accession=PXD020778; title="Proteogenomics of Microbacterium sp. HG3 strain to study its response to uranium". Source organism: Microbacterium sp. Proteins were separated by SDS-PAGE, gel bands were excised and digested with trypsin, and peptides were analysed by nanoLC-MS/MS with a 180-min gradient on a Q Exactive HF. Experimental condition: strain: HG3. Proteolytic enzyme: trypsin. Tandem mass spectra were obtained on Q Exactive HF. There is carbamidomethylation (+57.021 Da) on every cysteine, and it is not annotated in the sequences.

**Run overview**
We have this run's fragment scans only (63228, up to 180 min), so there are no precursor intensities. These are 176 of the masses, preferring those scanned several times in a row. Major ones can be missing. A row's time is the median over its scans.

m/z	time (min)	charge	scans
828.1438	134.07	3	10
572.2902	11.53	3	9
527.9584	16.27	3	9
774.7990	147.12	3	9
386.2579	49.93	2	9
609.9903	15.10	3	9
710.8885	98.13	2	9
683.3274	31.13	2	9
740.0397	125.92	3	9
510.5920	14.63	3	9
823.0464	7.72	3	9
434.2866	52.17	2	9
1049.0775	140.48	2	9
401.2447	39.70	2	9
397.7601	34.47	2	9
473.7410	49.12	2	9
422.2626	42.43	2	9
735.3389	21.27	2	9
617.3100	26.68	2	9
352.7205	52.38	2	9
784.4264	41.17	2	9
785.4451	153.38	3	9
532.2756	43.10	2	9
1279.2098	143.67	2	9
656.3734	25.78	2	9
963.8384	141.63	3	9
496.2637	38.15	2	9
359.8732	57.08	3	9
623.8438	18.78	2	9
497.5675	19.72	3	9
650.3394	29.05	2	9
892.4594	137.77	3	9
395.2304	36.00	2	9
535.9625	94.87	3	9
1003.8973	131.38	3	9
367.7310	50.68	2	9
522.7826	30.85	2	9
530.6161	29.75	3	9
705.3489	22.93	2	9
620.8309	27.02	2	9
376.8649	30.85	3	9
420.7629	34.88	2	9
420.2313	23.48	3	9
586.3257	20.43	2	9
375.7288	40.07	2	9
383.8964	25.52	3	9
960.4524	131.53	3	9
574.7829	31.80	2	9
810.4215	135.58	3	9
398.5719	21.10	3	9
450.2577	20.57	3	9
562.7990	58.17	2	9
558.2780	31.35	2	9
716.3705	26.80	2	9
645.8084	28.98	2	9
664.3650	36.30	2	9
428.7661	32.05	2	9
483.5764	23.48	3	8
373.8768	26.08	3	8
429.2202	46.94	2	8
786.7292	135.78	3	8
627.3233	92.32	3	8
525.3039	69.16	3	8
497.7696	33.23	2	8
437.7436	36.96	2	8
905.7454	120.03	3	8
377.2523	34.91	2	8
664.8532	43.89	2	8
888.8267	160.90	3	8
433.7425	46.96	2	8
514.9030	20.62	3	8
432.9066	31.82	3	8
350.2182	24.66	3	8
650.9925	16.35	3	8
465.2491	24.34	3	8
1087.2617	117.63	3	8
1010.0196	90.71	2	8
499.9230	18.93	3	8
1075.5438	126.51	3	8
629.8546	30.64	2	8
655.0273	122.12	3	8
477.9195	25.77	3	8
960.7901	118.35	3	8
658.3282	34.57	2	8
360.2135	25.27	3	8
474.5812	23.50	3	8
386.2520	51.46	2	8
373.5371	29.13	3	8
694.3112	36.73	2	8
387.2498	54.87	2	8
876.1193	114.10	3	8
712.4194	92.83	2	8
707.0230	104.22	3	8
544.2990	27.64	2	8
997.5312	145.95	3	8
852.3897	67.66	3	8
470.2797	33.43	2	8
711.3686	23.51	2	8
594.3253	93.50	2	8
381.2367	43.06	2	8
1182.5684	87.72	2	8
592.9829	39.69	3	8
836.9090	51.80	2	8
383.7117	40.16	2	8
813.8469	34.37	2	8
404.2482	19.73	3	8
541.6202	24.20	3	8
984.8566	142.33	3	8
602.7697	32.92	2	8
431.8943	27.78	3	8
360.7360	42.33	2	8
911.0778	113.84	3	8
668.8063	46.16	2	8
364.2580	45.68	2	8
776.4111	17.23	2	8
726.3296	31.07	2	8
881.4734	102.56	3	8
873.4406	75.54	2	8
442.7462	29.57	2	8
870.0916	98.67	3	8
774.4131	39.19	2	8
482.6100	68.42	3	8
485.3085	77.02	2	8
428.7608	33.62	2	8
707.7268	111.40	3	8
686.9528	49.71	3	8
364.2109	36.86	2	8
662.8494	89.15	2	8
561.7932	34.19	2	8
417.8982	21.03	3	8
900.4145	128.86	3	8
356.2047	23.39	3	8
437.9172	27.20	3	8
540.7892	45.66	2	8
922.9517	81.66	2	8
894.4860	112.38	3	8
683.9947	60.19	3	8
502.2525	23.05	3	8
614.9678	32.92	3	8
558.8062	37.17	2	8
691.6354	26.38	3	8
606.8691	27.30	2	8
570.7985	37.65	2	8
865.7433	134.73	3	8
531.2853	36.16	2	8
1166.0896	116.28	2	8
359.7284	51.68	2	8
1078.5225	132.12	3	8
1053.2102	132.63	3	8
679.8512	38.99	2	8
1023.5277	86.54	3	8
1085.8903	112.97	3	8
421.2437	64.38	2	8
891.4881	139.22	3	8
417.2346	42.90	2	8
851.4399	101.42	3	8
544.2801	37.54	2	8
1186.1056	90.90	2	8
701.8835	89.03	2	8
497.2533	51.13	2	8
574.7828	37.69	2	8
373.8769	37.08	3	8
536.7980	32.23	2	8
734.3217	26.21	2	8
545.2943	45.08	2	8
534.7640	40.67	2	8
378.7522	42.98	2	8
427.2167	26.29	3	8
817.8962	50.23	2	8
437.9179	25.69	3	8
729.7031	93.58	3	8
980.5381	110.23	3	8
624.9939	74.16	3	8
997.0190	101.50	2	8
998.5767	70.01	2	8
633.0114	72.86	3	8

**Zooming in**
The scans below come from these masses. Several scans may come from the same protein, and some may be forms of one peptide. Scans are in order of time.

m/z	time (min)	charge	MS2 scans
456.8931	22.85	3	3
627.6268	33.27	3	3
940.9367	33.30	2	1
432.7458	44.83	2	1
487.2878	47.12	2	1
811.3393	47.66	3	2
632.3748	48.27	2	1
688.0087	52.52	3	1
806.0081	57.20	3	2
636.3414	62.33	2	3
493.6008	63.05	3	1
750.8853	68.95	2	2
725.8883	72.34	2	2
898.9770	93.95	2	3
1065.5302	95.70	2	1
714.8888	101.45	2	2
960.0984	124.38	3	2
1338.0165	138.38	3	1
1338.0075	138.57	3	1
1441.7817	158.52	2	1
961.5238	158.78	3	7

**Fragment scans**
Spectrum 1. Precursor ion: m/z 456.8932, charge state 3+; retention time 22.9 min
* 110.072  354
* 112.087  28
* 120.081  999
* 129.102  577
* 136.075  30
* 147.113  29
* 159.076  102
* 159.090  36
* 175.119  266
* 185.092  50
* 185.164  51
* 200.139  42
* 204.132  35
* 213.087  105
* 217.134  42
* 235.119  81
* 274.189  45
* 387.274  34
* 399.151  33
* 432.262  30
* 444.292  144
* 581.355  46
Assignments: 175.119 [y1+ +R], 274.189 [y2+ +V], 387.274 [y3+ +I], 444.292 [y4+ +G], 581.355 [y5+ +H], 217.134 [a2+], 185.092 [int PD-CO], 213.087 [int PD], 399.151 [int PDAD], 110.072 [imm(H)], 112.087 [imm(R-NH3)], 120.081 [imm(F)]
Peptide call: FPDADQNHGIVR
ID confidence: 0.90

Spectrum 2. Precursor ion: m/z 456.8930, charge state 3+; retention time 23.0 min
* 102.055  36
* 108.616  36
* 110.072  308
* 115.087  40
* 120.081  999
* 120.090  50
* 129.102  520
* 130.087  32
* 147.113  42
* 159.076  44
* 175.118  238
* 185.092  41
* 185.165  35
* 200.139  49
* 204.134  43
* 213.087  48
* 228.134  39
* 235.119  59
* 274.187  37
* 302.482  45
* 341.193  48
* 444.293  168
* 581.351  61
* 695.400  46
The same precursor as scan 1 and at about the same time. Recurring here: that scan's y1+, y2+, y4+ and y5+.
Assignments: 175.118 [y1+ +R], 274.187 [y2+ +V], 444.293 [y4+ +GI], 581.351 [y5+ +H], 695.400 [y6+ +N], 185.092 [int PD-CO], 213.087 [int PD], 110.072 [imm(H)], 120.081 [imm(F)]
Peptide call: FPDADQNHGIVR
ID confidence: 0.90

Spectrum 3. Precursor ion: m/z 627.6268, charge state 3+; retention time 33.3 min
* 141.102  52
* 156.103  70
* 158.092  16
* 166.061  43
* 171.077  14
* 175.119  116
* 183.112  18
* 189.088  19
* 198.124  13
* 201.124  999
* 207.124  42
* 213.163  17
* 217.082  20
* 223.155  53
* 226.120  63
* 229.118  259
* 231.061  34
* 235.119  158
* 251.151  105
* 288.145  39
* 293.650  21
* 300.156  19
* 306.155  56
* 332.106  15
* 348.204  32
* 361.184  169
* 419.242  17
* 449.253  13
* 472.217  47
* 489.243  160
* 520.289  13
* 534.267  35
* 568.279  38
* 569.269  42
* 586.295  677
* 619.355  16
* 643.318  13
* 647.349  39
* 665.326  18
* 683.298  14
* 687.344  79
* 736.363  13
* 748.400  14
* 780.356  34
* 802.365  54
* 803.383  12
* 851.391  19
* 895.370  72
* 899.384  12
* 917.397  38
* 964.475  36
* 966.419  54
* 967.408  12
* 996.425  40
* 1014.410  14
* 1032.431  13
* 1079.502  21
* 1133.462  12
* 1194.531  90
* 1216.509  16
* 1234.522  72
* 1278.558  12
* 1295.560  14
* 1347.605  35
Assignments: 175.119 [y1+ +R], 361.184 [y3+ +GE], 489.243 [y4+ +Q], 586.295 [y5+ +P], 293.650 [y5++], 687.344 [y6+ +T], 802.365 [y7+ +D], 917.397 [y8+ +D], 1032.431 [y9+ +D], 1133.462 [y10+ +T], 1234.522 [y11+ +T], 1347.605 [y12+ +L], 229.118 [b2+ +DI], 300.156 [b3+ +A], 534.267 [b5+ +PH], 647.349 [b6+ +L], 748.400 [b7+ +T], 964.475 [b9+ +TD], 1079.502 [b10+ +D], 1194.531 [b11+ +D], 158.092 [y1-NH3+], 472.217 [y4-NH3+], 568.279 [y5-H2O+], 569.269 [y5-NH3+], 899.384 [y8-H2O+], 1014.410 [y9-H2O+], 1216.509 [y11-H2O+], 780.356 [b15-H2O++], 201.124 [a2+], 619.355 [a6+], 189.088 [int TD-CO], 198.124 [int PQ-CO], 207.124 [int PH-CO], 217.082 [int TD], 223.155 [int HL-CO], 226.120 [int PQ], 231.061 [int DD], 235.119 [int PH], 251.151 [int HL], 306.155 [int APH], 332.106 [int TDD], 348.204 [int PHL], 419.242 [int IAPH], 449.253 [int PHLT], 665.326 [int PHLTTD]
Peptide call: DIAPHLTTDDDTPQGER
ID confidence: 0.99

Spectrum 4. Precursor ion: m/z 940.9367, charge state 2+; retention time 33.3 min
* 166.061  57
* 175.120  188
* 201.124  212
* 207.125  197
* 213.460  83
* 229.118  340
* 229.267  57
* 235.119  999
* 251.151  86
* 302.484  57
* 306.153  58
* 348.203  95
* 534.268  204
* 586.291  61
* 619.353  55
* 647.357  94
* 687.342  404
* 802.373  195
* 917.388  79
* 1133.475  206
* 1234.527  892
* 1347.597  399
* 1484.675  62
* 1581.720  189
Same neutral mass as scan 3, at another charge and at about the same time. The peaks in common include that scan's y1+, y5+, y6+, y7+, y8+, y10+, y11+ and y12+.
Assignments: 175.120 [y1+ +R], 586.291 [y5+], 687.342 [y6+ +T], 802.373 [y7+ +D], 917.388 [y8+ +D], 1133.475 [y10+ +TD], 1234.527 [y11+ +T], 1347.597 [y12+ +L], 1484.675 [y13+ +H], 1581.720 [y14+ +P], 229.118 [b2+ +DI], 534.268 [b5+ +APH], 647.357 [b6+ +L], 201.124 [a2+], 207.125 [int PH-CO], 235.119 [int PH], 251.151 [int HL], 348.203 [int PHL]
Peptide call: DIAPHLTTDDDTPQGER
ID confidence: 0.99

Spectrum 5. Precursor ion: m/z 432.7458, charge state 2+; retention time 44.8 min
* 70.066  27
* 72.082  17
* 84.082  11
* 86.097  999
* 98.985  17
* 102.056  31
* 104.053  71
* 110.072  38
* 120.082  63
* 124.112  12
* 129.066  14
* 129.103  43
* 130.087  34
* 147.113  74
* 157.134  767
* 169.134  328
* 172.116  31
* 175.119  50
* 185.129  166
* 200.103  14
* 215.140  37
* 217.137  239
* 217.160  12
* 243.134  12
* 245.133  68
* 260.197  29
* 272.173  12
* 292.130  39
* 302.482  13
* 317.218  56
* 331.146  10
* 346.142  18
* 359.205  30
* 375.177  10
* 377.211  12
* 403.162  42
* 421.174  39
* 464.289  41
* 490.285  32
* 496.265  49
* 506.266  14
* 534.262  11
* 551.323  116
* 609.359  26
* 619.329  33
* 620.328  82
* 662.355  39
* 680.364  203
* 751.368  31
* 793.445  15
Assignments: 147.113 [y1+ +K], 260.197 [y2+ +I], 317.218 [y3+ +G], 464.289 [y4+ +F], 551.323 [y5+ +S], 680.364 [y6+ +E], 793.445 [y7+ +L], 185.129 [b2+ +AL], 129.103 [y1-H2O+], 130.087 [y1-NH3+], 662.355 [y6-H2O+], 157.134 [a2+], 215.140 [int LE-CO], 243.134 [int LE], 292.130 [int SFG], 421.174 [int ESFG], 84.082 [imm(K-NH3)], 86.097 [imm(L/I)], 102.056 [imm(E)], 120.082 [imm(F)]
Peptide call: ALESFGIK
ID confidence: 0.99

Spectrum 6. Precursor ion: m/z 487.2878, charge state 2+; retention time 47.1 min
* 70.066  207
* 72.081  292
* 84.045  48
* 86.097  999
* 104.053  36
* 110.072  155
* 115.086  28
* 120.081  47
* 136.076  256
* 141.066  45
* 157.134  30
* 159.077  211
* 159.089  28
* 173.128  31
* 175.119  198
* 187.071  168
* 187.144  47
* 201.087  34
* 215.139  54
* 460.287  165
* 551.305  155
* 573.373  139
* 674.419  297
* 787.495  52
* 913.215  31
Assignments: 175.119 [y1+ +R], 460.287 [y4+ +SVV], 573.373 [y5+ +L], 674.419 [y6+ +T], 787.495 [y7+ +I], 187.071 [b2+ +GE], 159.077 [a2+], 187.144 [int IT-CO], 215.139 [int IT], 72.081 [imm(V)], 84.045 [imm(E-H2O)], 86.097 [imm(L/I)]
Peptide call: GEITLSVVR
ID confidence: 0.99

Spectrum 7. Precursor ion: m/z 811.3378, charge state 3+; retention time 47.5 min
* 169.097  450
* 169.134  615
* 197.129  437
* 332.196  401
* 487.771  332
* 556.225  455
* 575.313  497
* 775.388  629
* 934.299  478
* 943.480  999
Assignments: 332.196 [y3+ +NAK], 575.313 [y6+ +AAT], 775.388 [y8+ +AE], 943.480 [y10+ +PA], 934.299 [b7+], 169.097 [int PA], 169.134 [int PV-CO], 197.129 [int PV], 556.225 [int PVEDD]
Peptide call: AYNCM[Oxidation]DYPVEDDPAAEAATNAK
ID confidence: 0.60
Other contenders: something else (prob. 0.40)

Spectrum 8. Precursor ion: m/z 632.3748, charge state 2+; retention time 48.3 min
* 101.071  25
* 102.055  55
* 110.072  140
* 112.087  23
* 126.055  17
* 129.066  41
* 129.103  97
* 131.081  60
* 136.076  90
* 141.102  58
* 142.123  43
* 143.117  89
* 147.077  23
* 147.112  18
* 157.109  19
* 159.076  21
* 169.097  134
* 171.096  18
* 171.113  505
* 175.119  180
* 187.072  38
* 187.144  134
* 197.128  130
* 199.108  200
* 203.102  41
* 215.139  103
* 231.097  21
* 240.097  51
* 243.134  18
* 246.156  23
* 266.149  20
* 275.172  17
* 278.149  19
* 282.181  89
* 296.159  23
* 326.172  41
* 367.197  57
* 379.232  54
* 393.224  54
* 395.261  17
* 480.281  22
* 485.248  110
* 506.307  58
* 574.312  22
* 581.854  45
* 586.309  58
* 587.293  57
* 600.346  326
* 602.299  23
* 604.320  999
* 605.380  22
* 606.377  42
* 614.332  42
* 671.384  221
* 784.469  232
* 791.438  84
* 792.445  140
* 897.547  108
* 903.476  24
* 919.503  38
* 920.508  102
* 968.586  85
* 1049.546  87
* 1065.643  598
Assignments: 175.119 [y1+ +R], 600.346 [y6+], 671.384 [y7+ +A], 784.469 [y8+ +L], 897.547 [y9+ +L], 968.586 [y10+ +A], 1065.643 [y11+ +P], 581.854 [y12++ +P], 199.108 [b2+ +TP], 296.159 [b3+ +P], 367.197 [b4+ +A], 480.281 [b5+ +L], 157.109 [y1-H2O+], 278.149 [b3-H2O+], 171.113 [a2+], 101.071 [int GA-CO], 129.066 [int GA], 141.102 [int PA-CO], 169.097 [int PA], 266.149 [int PPA], 282.181 [int PAL], 379.232 [int PPAL], 112.087 [imm(R-NH3)]
Peptide call: TPPALLAPGATVR
ID confidence: 0.99
Likely interfering peptide: LTEQGEVIFAR, 2+, precursor 631.84. Ions: 215.139 [b2+], 246.156 [y2+], 393.224 [y3+], 506.307 [y4+], 605.380 [y5+], 791.438 [y7+], 919.503 [y8+]

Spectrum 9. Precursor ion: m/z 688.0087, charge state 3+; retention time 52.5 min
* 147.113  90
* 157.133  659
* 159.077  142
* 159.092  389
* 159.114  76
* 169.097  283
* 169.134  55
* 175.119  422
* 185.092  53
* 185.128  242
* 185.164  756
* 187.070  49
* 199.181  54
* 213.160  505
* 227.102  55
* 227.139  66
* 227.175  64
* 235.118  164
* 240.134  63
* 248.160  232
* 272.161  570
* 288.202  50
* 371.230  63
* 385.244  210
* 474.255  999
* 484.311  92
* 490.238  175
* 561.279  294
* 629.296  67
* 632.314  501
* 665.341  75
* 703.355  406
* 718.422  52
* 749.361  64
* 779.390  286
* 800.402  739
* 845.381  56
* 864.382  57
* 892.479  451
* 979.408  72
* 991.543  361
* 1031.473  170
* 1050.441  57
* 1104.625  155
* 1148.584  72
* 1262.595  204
Assignments: 175.119 [y1+ +R], 490.238 [y3+ +WE], 561.279 [y4+ +A], 632.314 [y5+ +A], 703.355 [y6+ +A], 800.402 [y7+ +P], 213.160 [b2+ +LV], 718.422 [b7+], 1262.595 [b13+], 185.164 [a2+], 169.097 [int AP], 187.070 [int AD], 235.118 [int PH], 240.134 [int PAA], 159.092 [imm(W)]
Peptide call: LVAPHTVGADADDPAAAWER
ID confidence: 0.90
Likely interfering peptide: SAILVINSGSSSLK, 2+, precursor 688.39. Ions: 147.113 [y1+], 159.077 [b2+], 272.161 [b3+], 385.244 [b4+], 484.311 [b5+], 665.341 [y7+], 779.390 [y8+], 991.543 [y10+], 1104.625 [y11+]

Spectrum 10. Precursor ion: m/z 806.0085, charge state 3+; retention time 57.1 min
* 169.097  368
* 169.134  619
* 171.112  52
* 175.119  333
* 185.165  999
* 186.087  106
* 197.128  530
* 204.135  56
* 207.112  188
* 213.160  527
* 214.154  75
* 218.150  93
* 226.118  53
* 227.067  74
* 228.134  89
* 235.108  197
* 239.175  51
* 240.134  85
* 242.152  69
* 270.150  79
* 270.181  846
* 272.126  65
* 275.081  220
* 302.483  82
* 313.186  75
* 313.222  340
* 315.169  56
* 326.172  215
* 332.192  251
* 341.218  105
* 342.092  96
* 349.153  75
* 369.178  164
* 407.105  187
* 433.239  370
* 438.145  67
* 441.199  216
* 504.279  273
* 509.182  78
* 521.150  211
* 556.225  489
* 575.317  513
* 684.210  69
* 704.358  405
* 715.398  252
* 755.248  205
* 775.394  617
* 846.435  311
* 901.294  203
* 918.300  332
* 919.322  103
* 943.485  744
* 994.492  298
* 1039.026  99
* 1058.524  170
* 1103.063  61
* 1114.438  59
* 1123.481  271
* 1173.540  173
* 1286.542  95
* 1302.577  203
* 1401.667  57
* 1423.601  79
Assignments: 218.150 [y2+ +AK], 332.192 [y3+ +N], 433.239 [y4+ +T], 504.279 [y5+ +A], 575.317 [y6+ +A], 704.358 [y7+ +E], 775.394 [y8+ +A], 846.435 [y9+ +A], 943.485 [y10+ +P], 1058.524 [y11+ +D], 1173.540 [y12+ +D], 1302.577 [y13+ +E], 1401.667 [y14+ +V], 235.108 [b2+ +AY], 349.153 [b3+ +N], 509.182 [b4+ +C], 755.248 [b6+ +MD], 918.300 [b7+ +Y], 1114.438 [b9+ +PV], 315.169 [y3-NH3+], 901.294 [b7-NH3+], 207.112 [a2+], 240.134 [int PAA], 272.126 [int AAE], 326.172 [int PVE], 369.178 [int PAAE], 407.105 [int CMD], 438.145 [int YNC], 441.199 [int PVED], 521.150 [int NCMD], 556.225 [int PVEDD]
Peptide call: AYNCMDYPVEDDPAAEAATNAK
ID confidence: 0.99

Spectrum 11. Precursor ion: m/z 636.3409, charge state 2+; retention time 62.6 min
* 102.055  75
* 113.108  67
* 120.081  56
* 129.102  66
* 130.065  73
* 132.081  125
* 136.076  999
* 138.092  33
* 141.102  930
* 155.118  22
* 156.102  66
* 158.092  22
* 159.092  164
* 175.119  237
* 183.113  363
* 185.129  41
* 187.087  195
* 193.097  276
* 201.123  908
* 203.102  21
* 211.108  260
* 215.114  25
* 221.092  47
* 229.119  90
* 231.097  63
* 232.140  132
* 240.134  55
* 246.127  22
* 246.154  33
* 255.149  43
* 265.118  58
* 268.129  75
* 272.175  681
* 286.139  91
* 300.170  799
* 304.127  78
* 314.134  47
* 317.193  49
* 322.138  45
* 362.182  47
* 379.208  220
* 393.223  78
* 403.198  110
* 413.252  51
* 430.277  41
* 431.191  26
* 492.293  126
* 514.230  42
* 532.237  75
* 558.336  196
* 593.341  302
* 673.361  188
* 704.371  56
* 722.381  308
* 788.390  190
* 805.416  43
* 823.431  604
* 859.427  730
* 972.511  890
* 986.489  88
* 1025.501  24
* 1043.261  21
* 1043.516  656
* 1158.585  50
Assignments: 175.119 [y1+ +R], 246.154 [y2+ +A], 317.193 [y3+ +A], 430.277 [y4+ +L], 558.336 [y5+ +Q], 673.361 [y6+ +D], 788.390 [y7+ +D], 859.427 [y8+ +A], 972.511 [y9+ +I], 1158.585 [y10+ +W], 300.170 [b2+ +IW], 413.252 [b3+ +I], 158.092 [y1-NH3+], 272.175 [a2+], 159.092 [imm(W)]
Peptide call: IWIADDQLAAR
ID confidence: 0.99
Likely interfering peptide: EVGYTETIFGR, 2+, precursor 636.32. Ions: 229.119 [b2+], 232.140 [y2+], 286.139 [b3+], 379.208 [y3+], 492.293 [y4+], 593.341 [y5+], 722.381 [y6+], 823.431 [y7+], 986.489 [y8+], 1043.516 [y9+]

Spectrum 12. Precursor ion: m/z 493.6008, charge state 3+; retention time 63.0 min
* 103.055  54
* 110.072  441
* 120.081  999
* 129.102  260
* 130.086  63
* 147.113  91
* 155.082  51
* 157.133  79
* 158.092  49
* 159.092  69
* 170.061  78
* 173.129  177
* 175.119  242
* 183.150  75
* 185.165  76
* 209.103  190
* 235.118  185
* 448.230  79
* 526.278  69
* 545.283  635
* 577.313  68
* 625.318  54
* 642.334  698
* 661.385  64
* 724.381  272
Assignments: 175.119 [y1+ +R], 448.230 [y3+ +WS], 545.283 [y4+ +P], 642.334 [y5+ +P], 577.313 [b6+], 724.381 [b7+ +F], 158.092 [y1-NH3+], 625.318 [y5-NH3+], 209.103 [int HA], 235.118 [int PH], 110.072 [imm(H)], 120.081 [imm(F)], 159.092 [imm(W)]
Peptide call: TPHAVAFIPPWSR
ID confidence: 0.99

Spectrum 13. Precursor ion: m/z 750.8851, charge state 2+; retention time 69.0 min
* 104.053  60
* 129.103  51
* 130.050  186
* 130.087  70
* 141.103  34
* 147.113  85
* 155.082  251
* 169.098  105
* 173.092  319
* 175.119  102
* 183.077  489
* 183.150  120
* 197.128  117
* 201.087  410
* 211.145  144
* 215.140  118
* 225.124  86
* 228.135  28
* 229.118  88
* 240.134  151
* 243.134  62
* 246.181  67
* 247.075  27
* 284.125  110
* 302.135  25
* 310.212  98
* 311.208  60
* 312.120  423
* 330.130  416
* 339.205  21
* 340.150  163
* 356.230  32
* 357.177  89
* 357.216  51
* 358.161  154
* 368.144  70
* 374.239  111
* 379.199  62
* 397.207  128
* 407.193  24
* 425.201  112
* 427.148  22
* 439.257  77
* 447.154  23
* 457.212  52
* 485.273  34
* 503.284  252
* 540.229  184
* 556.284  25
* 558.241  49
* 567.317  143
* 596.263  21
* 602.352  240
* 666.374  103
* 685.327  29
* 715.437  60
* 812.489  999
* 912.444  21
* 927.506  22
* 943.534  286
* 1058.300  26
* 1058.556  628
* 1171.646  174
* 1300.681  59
Assignments: 147.113 [y1+ +K], 246.181 [y2+ +V], 374.239 [y3+ +Q], 503.284 [y4+ +E], 602.352 [y5+ +V], 715.437 [y6+ +I], 812.489 [y7+ +P], 943.534 [y8+ +M], 1058.556 [y9+ +D], 1171.646 [y10+ +I], 1300.681 [y11+ +E], 201.087 [b2+ +EA], 330.130 [b3+ +E], 558.241 [b5+ +ID], 129.103 [y1-H2O+], 130.087 [y1-NH3+], 356.230 [y3-H2O+], 357.216 [y3-NH3+], 485.273 [y4-H2O+], 183.077 [b2-H2O+], 312.120 [b3-H2O+], 425.201 [b4-H2O+], 540.229 [b5-H2O+], 173.092 [a2+], 302.135 [a3+], 183.150 [int PI-CO], 211.145 [int PI], 215.140 [int EI-CO], 225.124 [int EI-H2O], 228.135 [int QV], 229.118 [int ID], 243.134 [int EI], 247.075 [int DM], 310.212 [int PIV], 340.150 [int EID-H2O], 357.177 [int VEQ], 358.161 [int EID], 439.257 [int PIVE], 457.212 [int IDMP], 567.317 [int PIVEQ], 104.053 [imm(M)]
Peptide call: EAEIDMPIVEQVK
ID confidence: 0.99

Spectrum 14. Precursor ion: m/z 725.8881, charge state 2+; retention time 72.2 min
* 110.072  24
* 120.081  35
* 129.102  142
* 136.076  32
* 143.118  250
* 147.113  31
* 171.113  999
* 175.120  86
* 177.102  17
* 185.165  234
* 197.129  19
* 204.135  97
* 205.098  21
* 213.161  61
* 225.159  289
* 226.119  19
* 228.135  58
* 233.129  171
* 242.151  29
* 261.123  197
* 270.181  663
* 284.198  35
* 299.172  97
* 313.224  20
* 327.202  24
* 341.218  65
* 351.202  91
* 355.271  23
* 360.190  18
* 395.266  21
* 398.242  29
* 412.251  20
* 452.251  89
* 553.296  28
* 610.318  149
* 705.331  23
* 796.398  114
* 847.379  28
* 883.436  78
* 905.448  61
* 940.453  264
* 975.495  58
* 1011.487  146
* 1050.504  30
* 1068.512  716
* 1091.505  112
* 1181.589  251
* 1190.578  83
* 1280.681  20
Assignments: 147.113 [y1+ +K], 204.135 [y2+ +G], 351.202 [y3+ +F], 452.251 [y4+ +T], 553.296 [y5+ +T], 610.318 [y6+ +G], 796.398 [y7+ +W], 883.436 [y8+ +S], 940.453 [y9+ +G], 1011.487 [y10+ +A], 1068.512 [y11+ +G], 1181.589 [y12+ +I], 171.113 [b2+ +VA], 270.181 [b3+ +V], 129.102 [y1-H2O+], 1050.504 [y11-H2O+], 143.118 [a2+], 177.102 [int FG-CO], 185.165 [int VI-CO], 205.098 [int FG], 213.161 [int VI], 242.151 [int IGA], 284.198 [int AVI], 299.172 [int IGAG], 341.218 [int AVIG], 120.081 [imm(F)]
Peptide call: VAVIGAGSWGTTFGK
ID confidence: 0.99

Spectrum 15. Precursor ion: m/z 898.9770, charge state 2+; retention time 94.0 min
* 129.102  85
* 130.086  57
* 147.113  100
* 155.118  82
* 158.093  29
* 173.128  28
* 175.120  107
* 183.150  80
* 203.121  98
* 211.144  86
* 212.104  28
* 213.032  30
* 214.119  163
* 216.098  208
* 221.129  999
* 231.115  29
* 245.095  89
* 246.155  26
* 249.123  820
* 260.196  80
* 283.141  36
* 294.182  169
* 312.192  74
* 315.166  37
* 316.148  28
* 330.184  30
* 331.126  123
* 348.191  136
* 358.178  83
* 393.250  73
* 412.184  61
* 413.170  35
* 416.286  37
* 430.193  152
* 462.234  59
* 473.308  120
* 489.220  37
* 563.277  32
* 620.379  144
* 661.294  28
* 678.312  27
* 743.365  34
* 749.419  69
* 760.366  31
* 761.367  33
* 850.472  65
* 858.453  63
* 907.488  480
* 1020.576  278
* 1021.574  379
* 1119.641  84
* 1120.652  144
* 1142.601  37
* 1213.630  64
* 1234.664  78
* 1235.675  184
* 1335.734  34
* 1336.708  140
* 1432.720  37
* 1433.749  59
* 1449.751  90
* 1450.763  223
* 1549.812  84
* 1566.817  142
Assignments: 147.113 [y1+ +K], 260.196 [y2+ +L], 416.286 [y4+ +GV], 473.308 [y5+ +G], 620.379 [y6+ +F], 749.419 [y7+ +E], 850.472 [y8+ +T], 907.488 [y9+ +G], 1020.576 [y10+ +I], 1119.641 [y11+ +V], 1234.664 [y12+ +D], 1335.734 [y13+ +T], 1449.751 [y14+ +N], 249.123 [b2+ +TF], 348.191 [b3+ +V], 462.234 [b4+ +N], 563.277 [b5+ +T], 678.312 [b6+ +D], 129.102 [y1-H2O+], 130.086 [y1-NH3+], 1432.720 [y14-NH3+], 231.115 [b2-H2O+], 330.184 [b3-H2O+], 221.129 [a2+], 214.119 [int VN], 216.098 [int NT], 315.166 [int VNT], 316.148 [int TDV], 331.126 [int NTD], 430.193 [int VNTD]
Peptide call: TFVNTDVIGTEFGGVLK
ID confidence: 0.99

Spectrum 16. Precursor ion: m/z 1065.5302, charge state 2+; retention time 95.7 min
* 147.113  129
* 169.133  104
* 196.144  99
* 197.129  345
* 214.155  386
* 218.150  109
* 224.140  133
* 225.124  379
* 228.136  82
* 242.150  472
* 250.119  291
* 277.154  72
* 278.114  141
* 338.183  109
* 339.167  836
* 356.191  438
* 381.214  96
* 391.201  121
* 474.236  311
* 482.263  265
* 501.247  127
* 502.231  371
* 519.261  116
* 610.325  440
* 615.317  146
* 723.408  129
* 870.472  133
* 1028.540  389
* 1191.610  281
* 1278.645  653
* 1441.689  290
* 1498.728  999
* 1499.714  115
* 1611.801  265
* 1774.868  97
Assignments: 147.113 [y1+ +K], 218.150 [y2+ +A], 381.214 [y3+ +Y], 482.263 [y4+ +T], 610.325 [y6+ +GA], 723.408 [y7+ +L], 870.472 [y8+ +F], 1028.540 [y10+ +GT], 1191.610 [y11+ +Y], 1278.645 [y12+ +S], 1441.689 [y13+ +Y], 1498.728 [y14+ +G], 1611.801 [y15+ +L], 1774.868 [y16+ +Y], 242.150 [b2+ +QL], 356.191 [b3+ +N], 519.261 [b4+ +Y], 224.140 [b2-H2O+], 225.124 [b2-NH3+], 338.183 [b3-H2O+], 339.167 [b3-NH3+], 501.247 [b4-H2O+], 502.231 [b4-NH3+], 615.317 [b5-NH3+], 214.155 [a2+], 228.136 [int LN], 250.119 [int NY-CO], 277.154 [int YL], 278.114 [int NY], 391.201 [int LNY]
Peptide call: QLNYLGYSYGTFLGATYAK
ID confidence: 0.99

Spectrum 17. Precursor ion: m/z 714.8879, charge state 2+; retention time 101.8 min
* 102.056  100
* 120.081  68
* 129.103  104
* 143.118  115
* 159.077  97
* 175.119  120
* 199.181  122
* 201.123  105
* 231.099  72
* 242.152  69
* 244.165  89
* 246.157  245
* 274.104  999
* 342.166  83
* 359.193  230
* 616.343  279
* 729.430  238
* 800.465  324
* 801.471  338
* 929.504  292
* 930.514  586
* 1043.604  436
Assignments: 175.119 [y1+ +R], 246.157 [y2+ +A], 616.343 [y6+], 729.430 [y7+ +L], 800.465 [y8+ +A], 929.504 [y9+ +E], 159.077 [b2+ +TG], 274.104 [b3+ +D], 242.152 [int ALG], 102.056 [imm(E)]
Peptide call: TGDLLEALGLAEAR
ID confidence: 0.99

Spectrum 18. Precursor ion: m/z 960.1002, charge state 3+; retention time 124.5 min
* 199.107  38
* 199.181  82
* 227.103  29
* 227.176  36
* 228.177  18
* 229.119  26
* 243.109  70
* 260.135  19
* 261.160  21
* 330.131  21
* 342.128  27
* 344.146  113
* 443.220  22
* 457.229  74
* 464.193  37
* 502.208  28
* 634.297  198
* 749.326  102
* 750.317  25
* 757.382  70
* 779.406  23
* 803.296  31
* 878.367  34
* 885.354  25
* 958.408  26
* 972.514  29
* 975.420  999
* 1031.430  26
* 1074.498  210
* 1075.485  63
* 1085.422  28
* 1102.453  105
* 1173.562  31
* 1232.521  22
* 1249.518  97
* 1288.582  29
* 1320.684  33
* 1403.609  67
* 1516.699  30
Assignments: 464.193 [y3+ +RCE], 634.297 [y5+ +GL], 749.326 [y6+ +D], 878.367 [y7+ +E], 975.420 [y8+ +P], 1074.498 [y9+ +V], 1173.562 [y10+ +V], 1288.582 [y11+ +D], 1403.609 [y12+ +D], 1516.699 [y13+ +L], 243.109 [b3+ +GNA], 502.208 [b5+ +CV], 803.296 [b8+ +DDA], 1102.453 [b11+ +VEA], 1249.518 [b12+ +F], 1085.422 [b11-NH3+], 199.107 [int PE-CO], 199.181 [int LL-CO], 227.103 [int PE], 227.176 [int LL], 229.119 [int VE], 261.160 [int FL], 330.131 [int VDD], 342.128 [int PED], 344.146 [int LDD], 457.229 [int LLDD]
Peptide call: GNACVDDAVEAFLLDDVVPEDGLRCE
ID confidence: 0.99

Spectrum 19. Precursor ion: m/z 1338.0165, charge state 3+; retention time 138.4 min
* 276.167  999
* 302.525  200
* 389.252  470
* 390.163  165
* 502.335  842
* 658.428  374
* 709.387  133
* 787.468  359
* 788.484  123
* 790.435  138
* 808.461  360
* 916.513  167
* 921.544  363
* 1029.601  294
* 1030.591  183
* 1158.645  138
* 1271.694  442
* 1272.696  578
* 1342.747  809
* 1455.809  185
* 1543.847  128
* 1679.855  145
Assignments: 276.167 [y2+ +TR], 389.252 [y3+ +I], 502.335 [y4+ +L], 658.428 [y6+ +GV], 787.468 [y7+ +E], 916.513 [y8+ +E], 1029.601 [y9+ +L], 1271.694 [y11+ +NQ], 1342.747 [y12+ +A], 1455.809 [y13+ +L], 709.387 [b8+], 808.461 [b9+ +V], 921.544 [b10+ +I], 1272.696 [y11+ isotope]
Peptide call: AEGAGPILVIGTTNDPATPYEWSESLANQLEEGVLITR
ID confidence: 0.90

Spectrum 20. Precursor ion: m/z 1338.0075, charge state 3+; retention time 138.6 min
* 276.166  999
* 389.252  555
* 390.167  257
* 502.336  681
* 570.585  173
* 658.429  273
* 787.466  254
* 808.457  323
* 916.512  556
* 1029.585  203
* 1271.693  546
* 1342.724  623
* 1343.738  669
The same precursor as scan 19 and at about the same time. Shared peaks include that scan's y3+, y4+, y6+, y7+, y8+, y9+, y11+ and y12+.
Assignments: 276.166 [y2+ +TR], 389.252 [y3+ +I], 502.336 [y4+ +L], 658.429 [y6+ +GV], 787.466 [y7+ +E], 916.512 [y8+ +E], 1029.585 [y9+ +L], 1271.693 [y11+ +NQ], 1342.724 [y12+ +A], 808.457 [b9+], 390.167 [int PYE], 1343.738 [y12+ isotope]
Peptide call: AEGAGPILVIGTTNDPATPYEWSESLANQLEEGVLITR
ID confidence: 0.90

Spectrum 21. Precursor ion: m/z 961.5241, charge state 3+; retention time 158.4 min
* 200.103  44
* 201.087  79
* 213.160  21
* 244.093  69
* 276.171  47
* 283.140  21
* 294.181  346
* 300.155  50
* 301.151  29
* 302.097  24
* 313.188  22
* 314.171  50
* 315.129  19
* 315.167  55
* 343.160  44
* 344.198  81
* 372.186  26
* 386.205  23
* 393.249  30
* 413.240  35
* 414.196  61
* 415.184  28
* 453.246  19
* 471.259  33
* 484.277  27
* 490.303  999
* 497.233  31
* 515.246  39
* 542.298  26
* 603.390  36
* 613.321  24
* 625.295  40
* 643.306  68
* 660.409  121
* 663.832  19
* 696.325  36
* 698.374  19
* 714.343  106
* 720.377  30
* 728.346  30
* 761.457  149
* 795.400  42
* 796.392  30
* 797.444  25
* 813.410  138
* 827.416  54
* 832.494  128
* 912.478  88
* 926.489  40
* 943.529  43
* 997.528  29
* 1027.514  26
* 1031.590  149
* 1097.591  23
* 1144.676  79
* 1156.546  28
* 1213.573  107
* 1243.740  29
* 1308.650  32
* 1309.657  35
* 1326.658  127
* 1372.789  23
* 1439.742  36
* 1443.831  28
Assignments: 294.181 [y2+ +FK], 393.249 [y3+ +V], 490.303 [y4+ +P], 603.390 [y5+ +I], 660.409 [y6+ +G], 761.457 [y7+ +T], 832.494 [y8+ +A], 1031.590 [y10+ +AQ], 1144.676 [y11+ +L], 1243.740 [y12+ +V], 1372.789 [y13+ +E], 1443.831 [y14+ +A], 244.093 [b3+ +AGD], 343.160 [b4+ +V], 414.196 [b5+ +A], 515.246 [b6+ +T], 643.306 [b7+ +Q], 714.343 [b8+ +A], 813.410 [b9+ +V], 912.478 [b10+ +V], 1027.514 [b11+ +D], 1156.546 [b12+ +E], 1213.573 [b13+ +G], 1326.658 [b14+ +L], 1439.742 [b15+ +I], 276.171 [y2-H2O+], 943.529 [y9-NH3+], 497.233 [b6-H2O+], 625.295 [b7-H2O+], 696.325 [b8-H2O+], 795.400 [b9-H2O+], 796.392 [b9-NH3+], 1308.650 [b14-H2O+], 315.167 [a4+], 386.205 [a5+], 200.103 [int QA], 201.087 [int AE], 213.160 [int VL], 283.140 [int ATQ-H2O], 300.155 [int EGL], 301.151 [int ATQ], 302.097 [int DEG], 313.188 [int LAQ], 314.171 [int VVD], 344.198 [int PVF], 372.186 [int ATQA], 413.240 [int EGLI], 415.184 [int DEGL], 1309.657 [b14-H2O+ isotope]
Peptide call: AGDVATQAVVDEGLIAEVLAQATGIPVFK
ID confidence: 0.99

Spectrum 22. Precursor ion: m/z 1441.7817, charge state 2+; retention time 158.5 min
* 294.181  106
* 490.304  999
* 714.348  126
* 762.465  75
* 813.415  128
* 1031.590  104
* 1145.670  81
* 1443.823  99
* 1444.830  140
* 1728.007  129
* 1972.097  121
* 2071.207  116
Same neutral mass as scan 21, at another charge and at about the same time. Shared peaks include scan 21's b8+, b9+, y2+, y4+, y10+ and y14+.
Assignments: 294.181 [y2+ +FK], 490.304 [y4+ +PV], 1031.590 [y10+], 1443.823 [y14+], 714.348 [b8+], 813.415 [b9+ +V], 1444.830 [y14+ isotope]
Peptide call: AGDVATQAVVDEGLIAEVLAQATGIPVFK
ID confidence: 0.60
Other contenders: something else (prob. 0.40)

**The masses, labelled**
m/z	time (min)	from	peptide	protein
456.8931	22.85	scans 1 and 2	FPDADQNHGIVR	-
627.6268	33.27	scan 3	DIAPHLTTDDDTPQGER	gpsA
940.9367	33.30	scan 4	DIAPHLTTDDDTPQGER	gpsA
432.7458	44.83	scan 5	ALESFGIK	-
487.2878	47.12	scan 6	GEITLSVVR	Alpha/beta hydrolase (A0AAD3ZZB6)
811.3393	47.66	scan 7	AYNCM[Oxidation]DYPVEDDPAAEAATNAK (uncertain)	a variant or close relative of Alpha/beta hydrolase (A0AAD3ZZB6), if the peptide is right
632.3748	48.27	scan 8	TPPALLAPGATVR	-
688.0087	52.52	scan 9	LVAPHTVGADADDPAAAWER	-
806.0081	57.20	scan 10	AYNCMDYPVEDDPAAEAATNAK	a variant or close relative of Alpha/beta hydrolase (A0AAD3ZZB6)
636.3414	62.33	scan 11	IWIADDQLAAR	-
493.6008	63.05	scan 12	TPHAVAFIPPWSR	-
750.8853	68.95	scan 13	EAEIDMPIVEQVK	gpsA
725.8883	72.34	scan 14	VAVIGAGSWGTTFGK	a variant or close relative of gpsA
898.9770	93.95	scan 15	TFVNTDVIGTEFGGVLK	gpsA
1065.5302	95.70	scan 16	QLNYLGYSYGTFLGATYAK	Alpha/beta hydrolase (A0AAD3ZZB6)
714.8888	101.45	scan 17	TGDLLEALGLAEAR	-
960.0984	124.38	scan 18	GNACVDDAVEAFLLDDVVPEDGLRCE	Alpha/beta hydrolase (A0AAD3ZZB6)
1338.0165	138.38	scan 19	AEGAGPILVIGTTNDPATPYEWSESLANQLEEGVLITR	Alpha/beta hydrolase (A0AAD3ZZB6)
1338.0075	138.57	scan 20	AEGAGPILVIGTTNDPATPYEWSESLANQLEEGVLITR	Alpha/beta hydrolase (A0AAD3ZZB6)
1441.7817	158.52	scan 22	AGDVATQAVVDEGLIAEVLAQATGIPVFK (uncertain)	-
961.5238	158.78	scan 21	AGDVATQAVVDEGLIAEVLAQATGIPVFK	-

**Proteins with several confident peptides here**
- Scans 3, 4, 13, 14 and 15: 4 peptides of Glycerol-3-phosphate dehydrogenase [NAD(P)+] (gpsA, A0AAJ5SL08, Microbacterium maritypicum) or of its close relatives.
- Scans 6, 10, 16, 18, 19 and 20: 5 peptides of Alpha/beta hydrolase (F6W70_03635, A0AAD3ZZB6, Microbacterium maritypicum) or of its close relatives. Scan 7 may belong here too.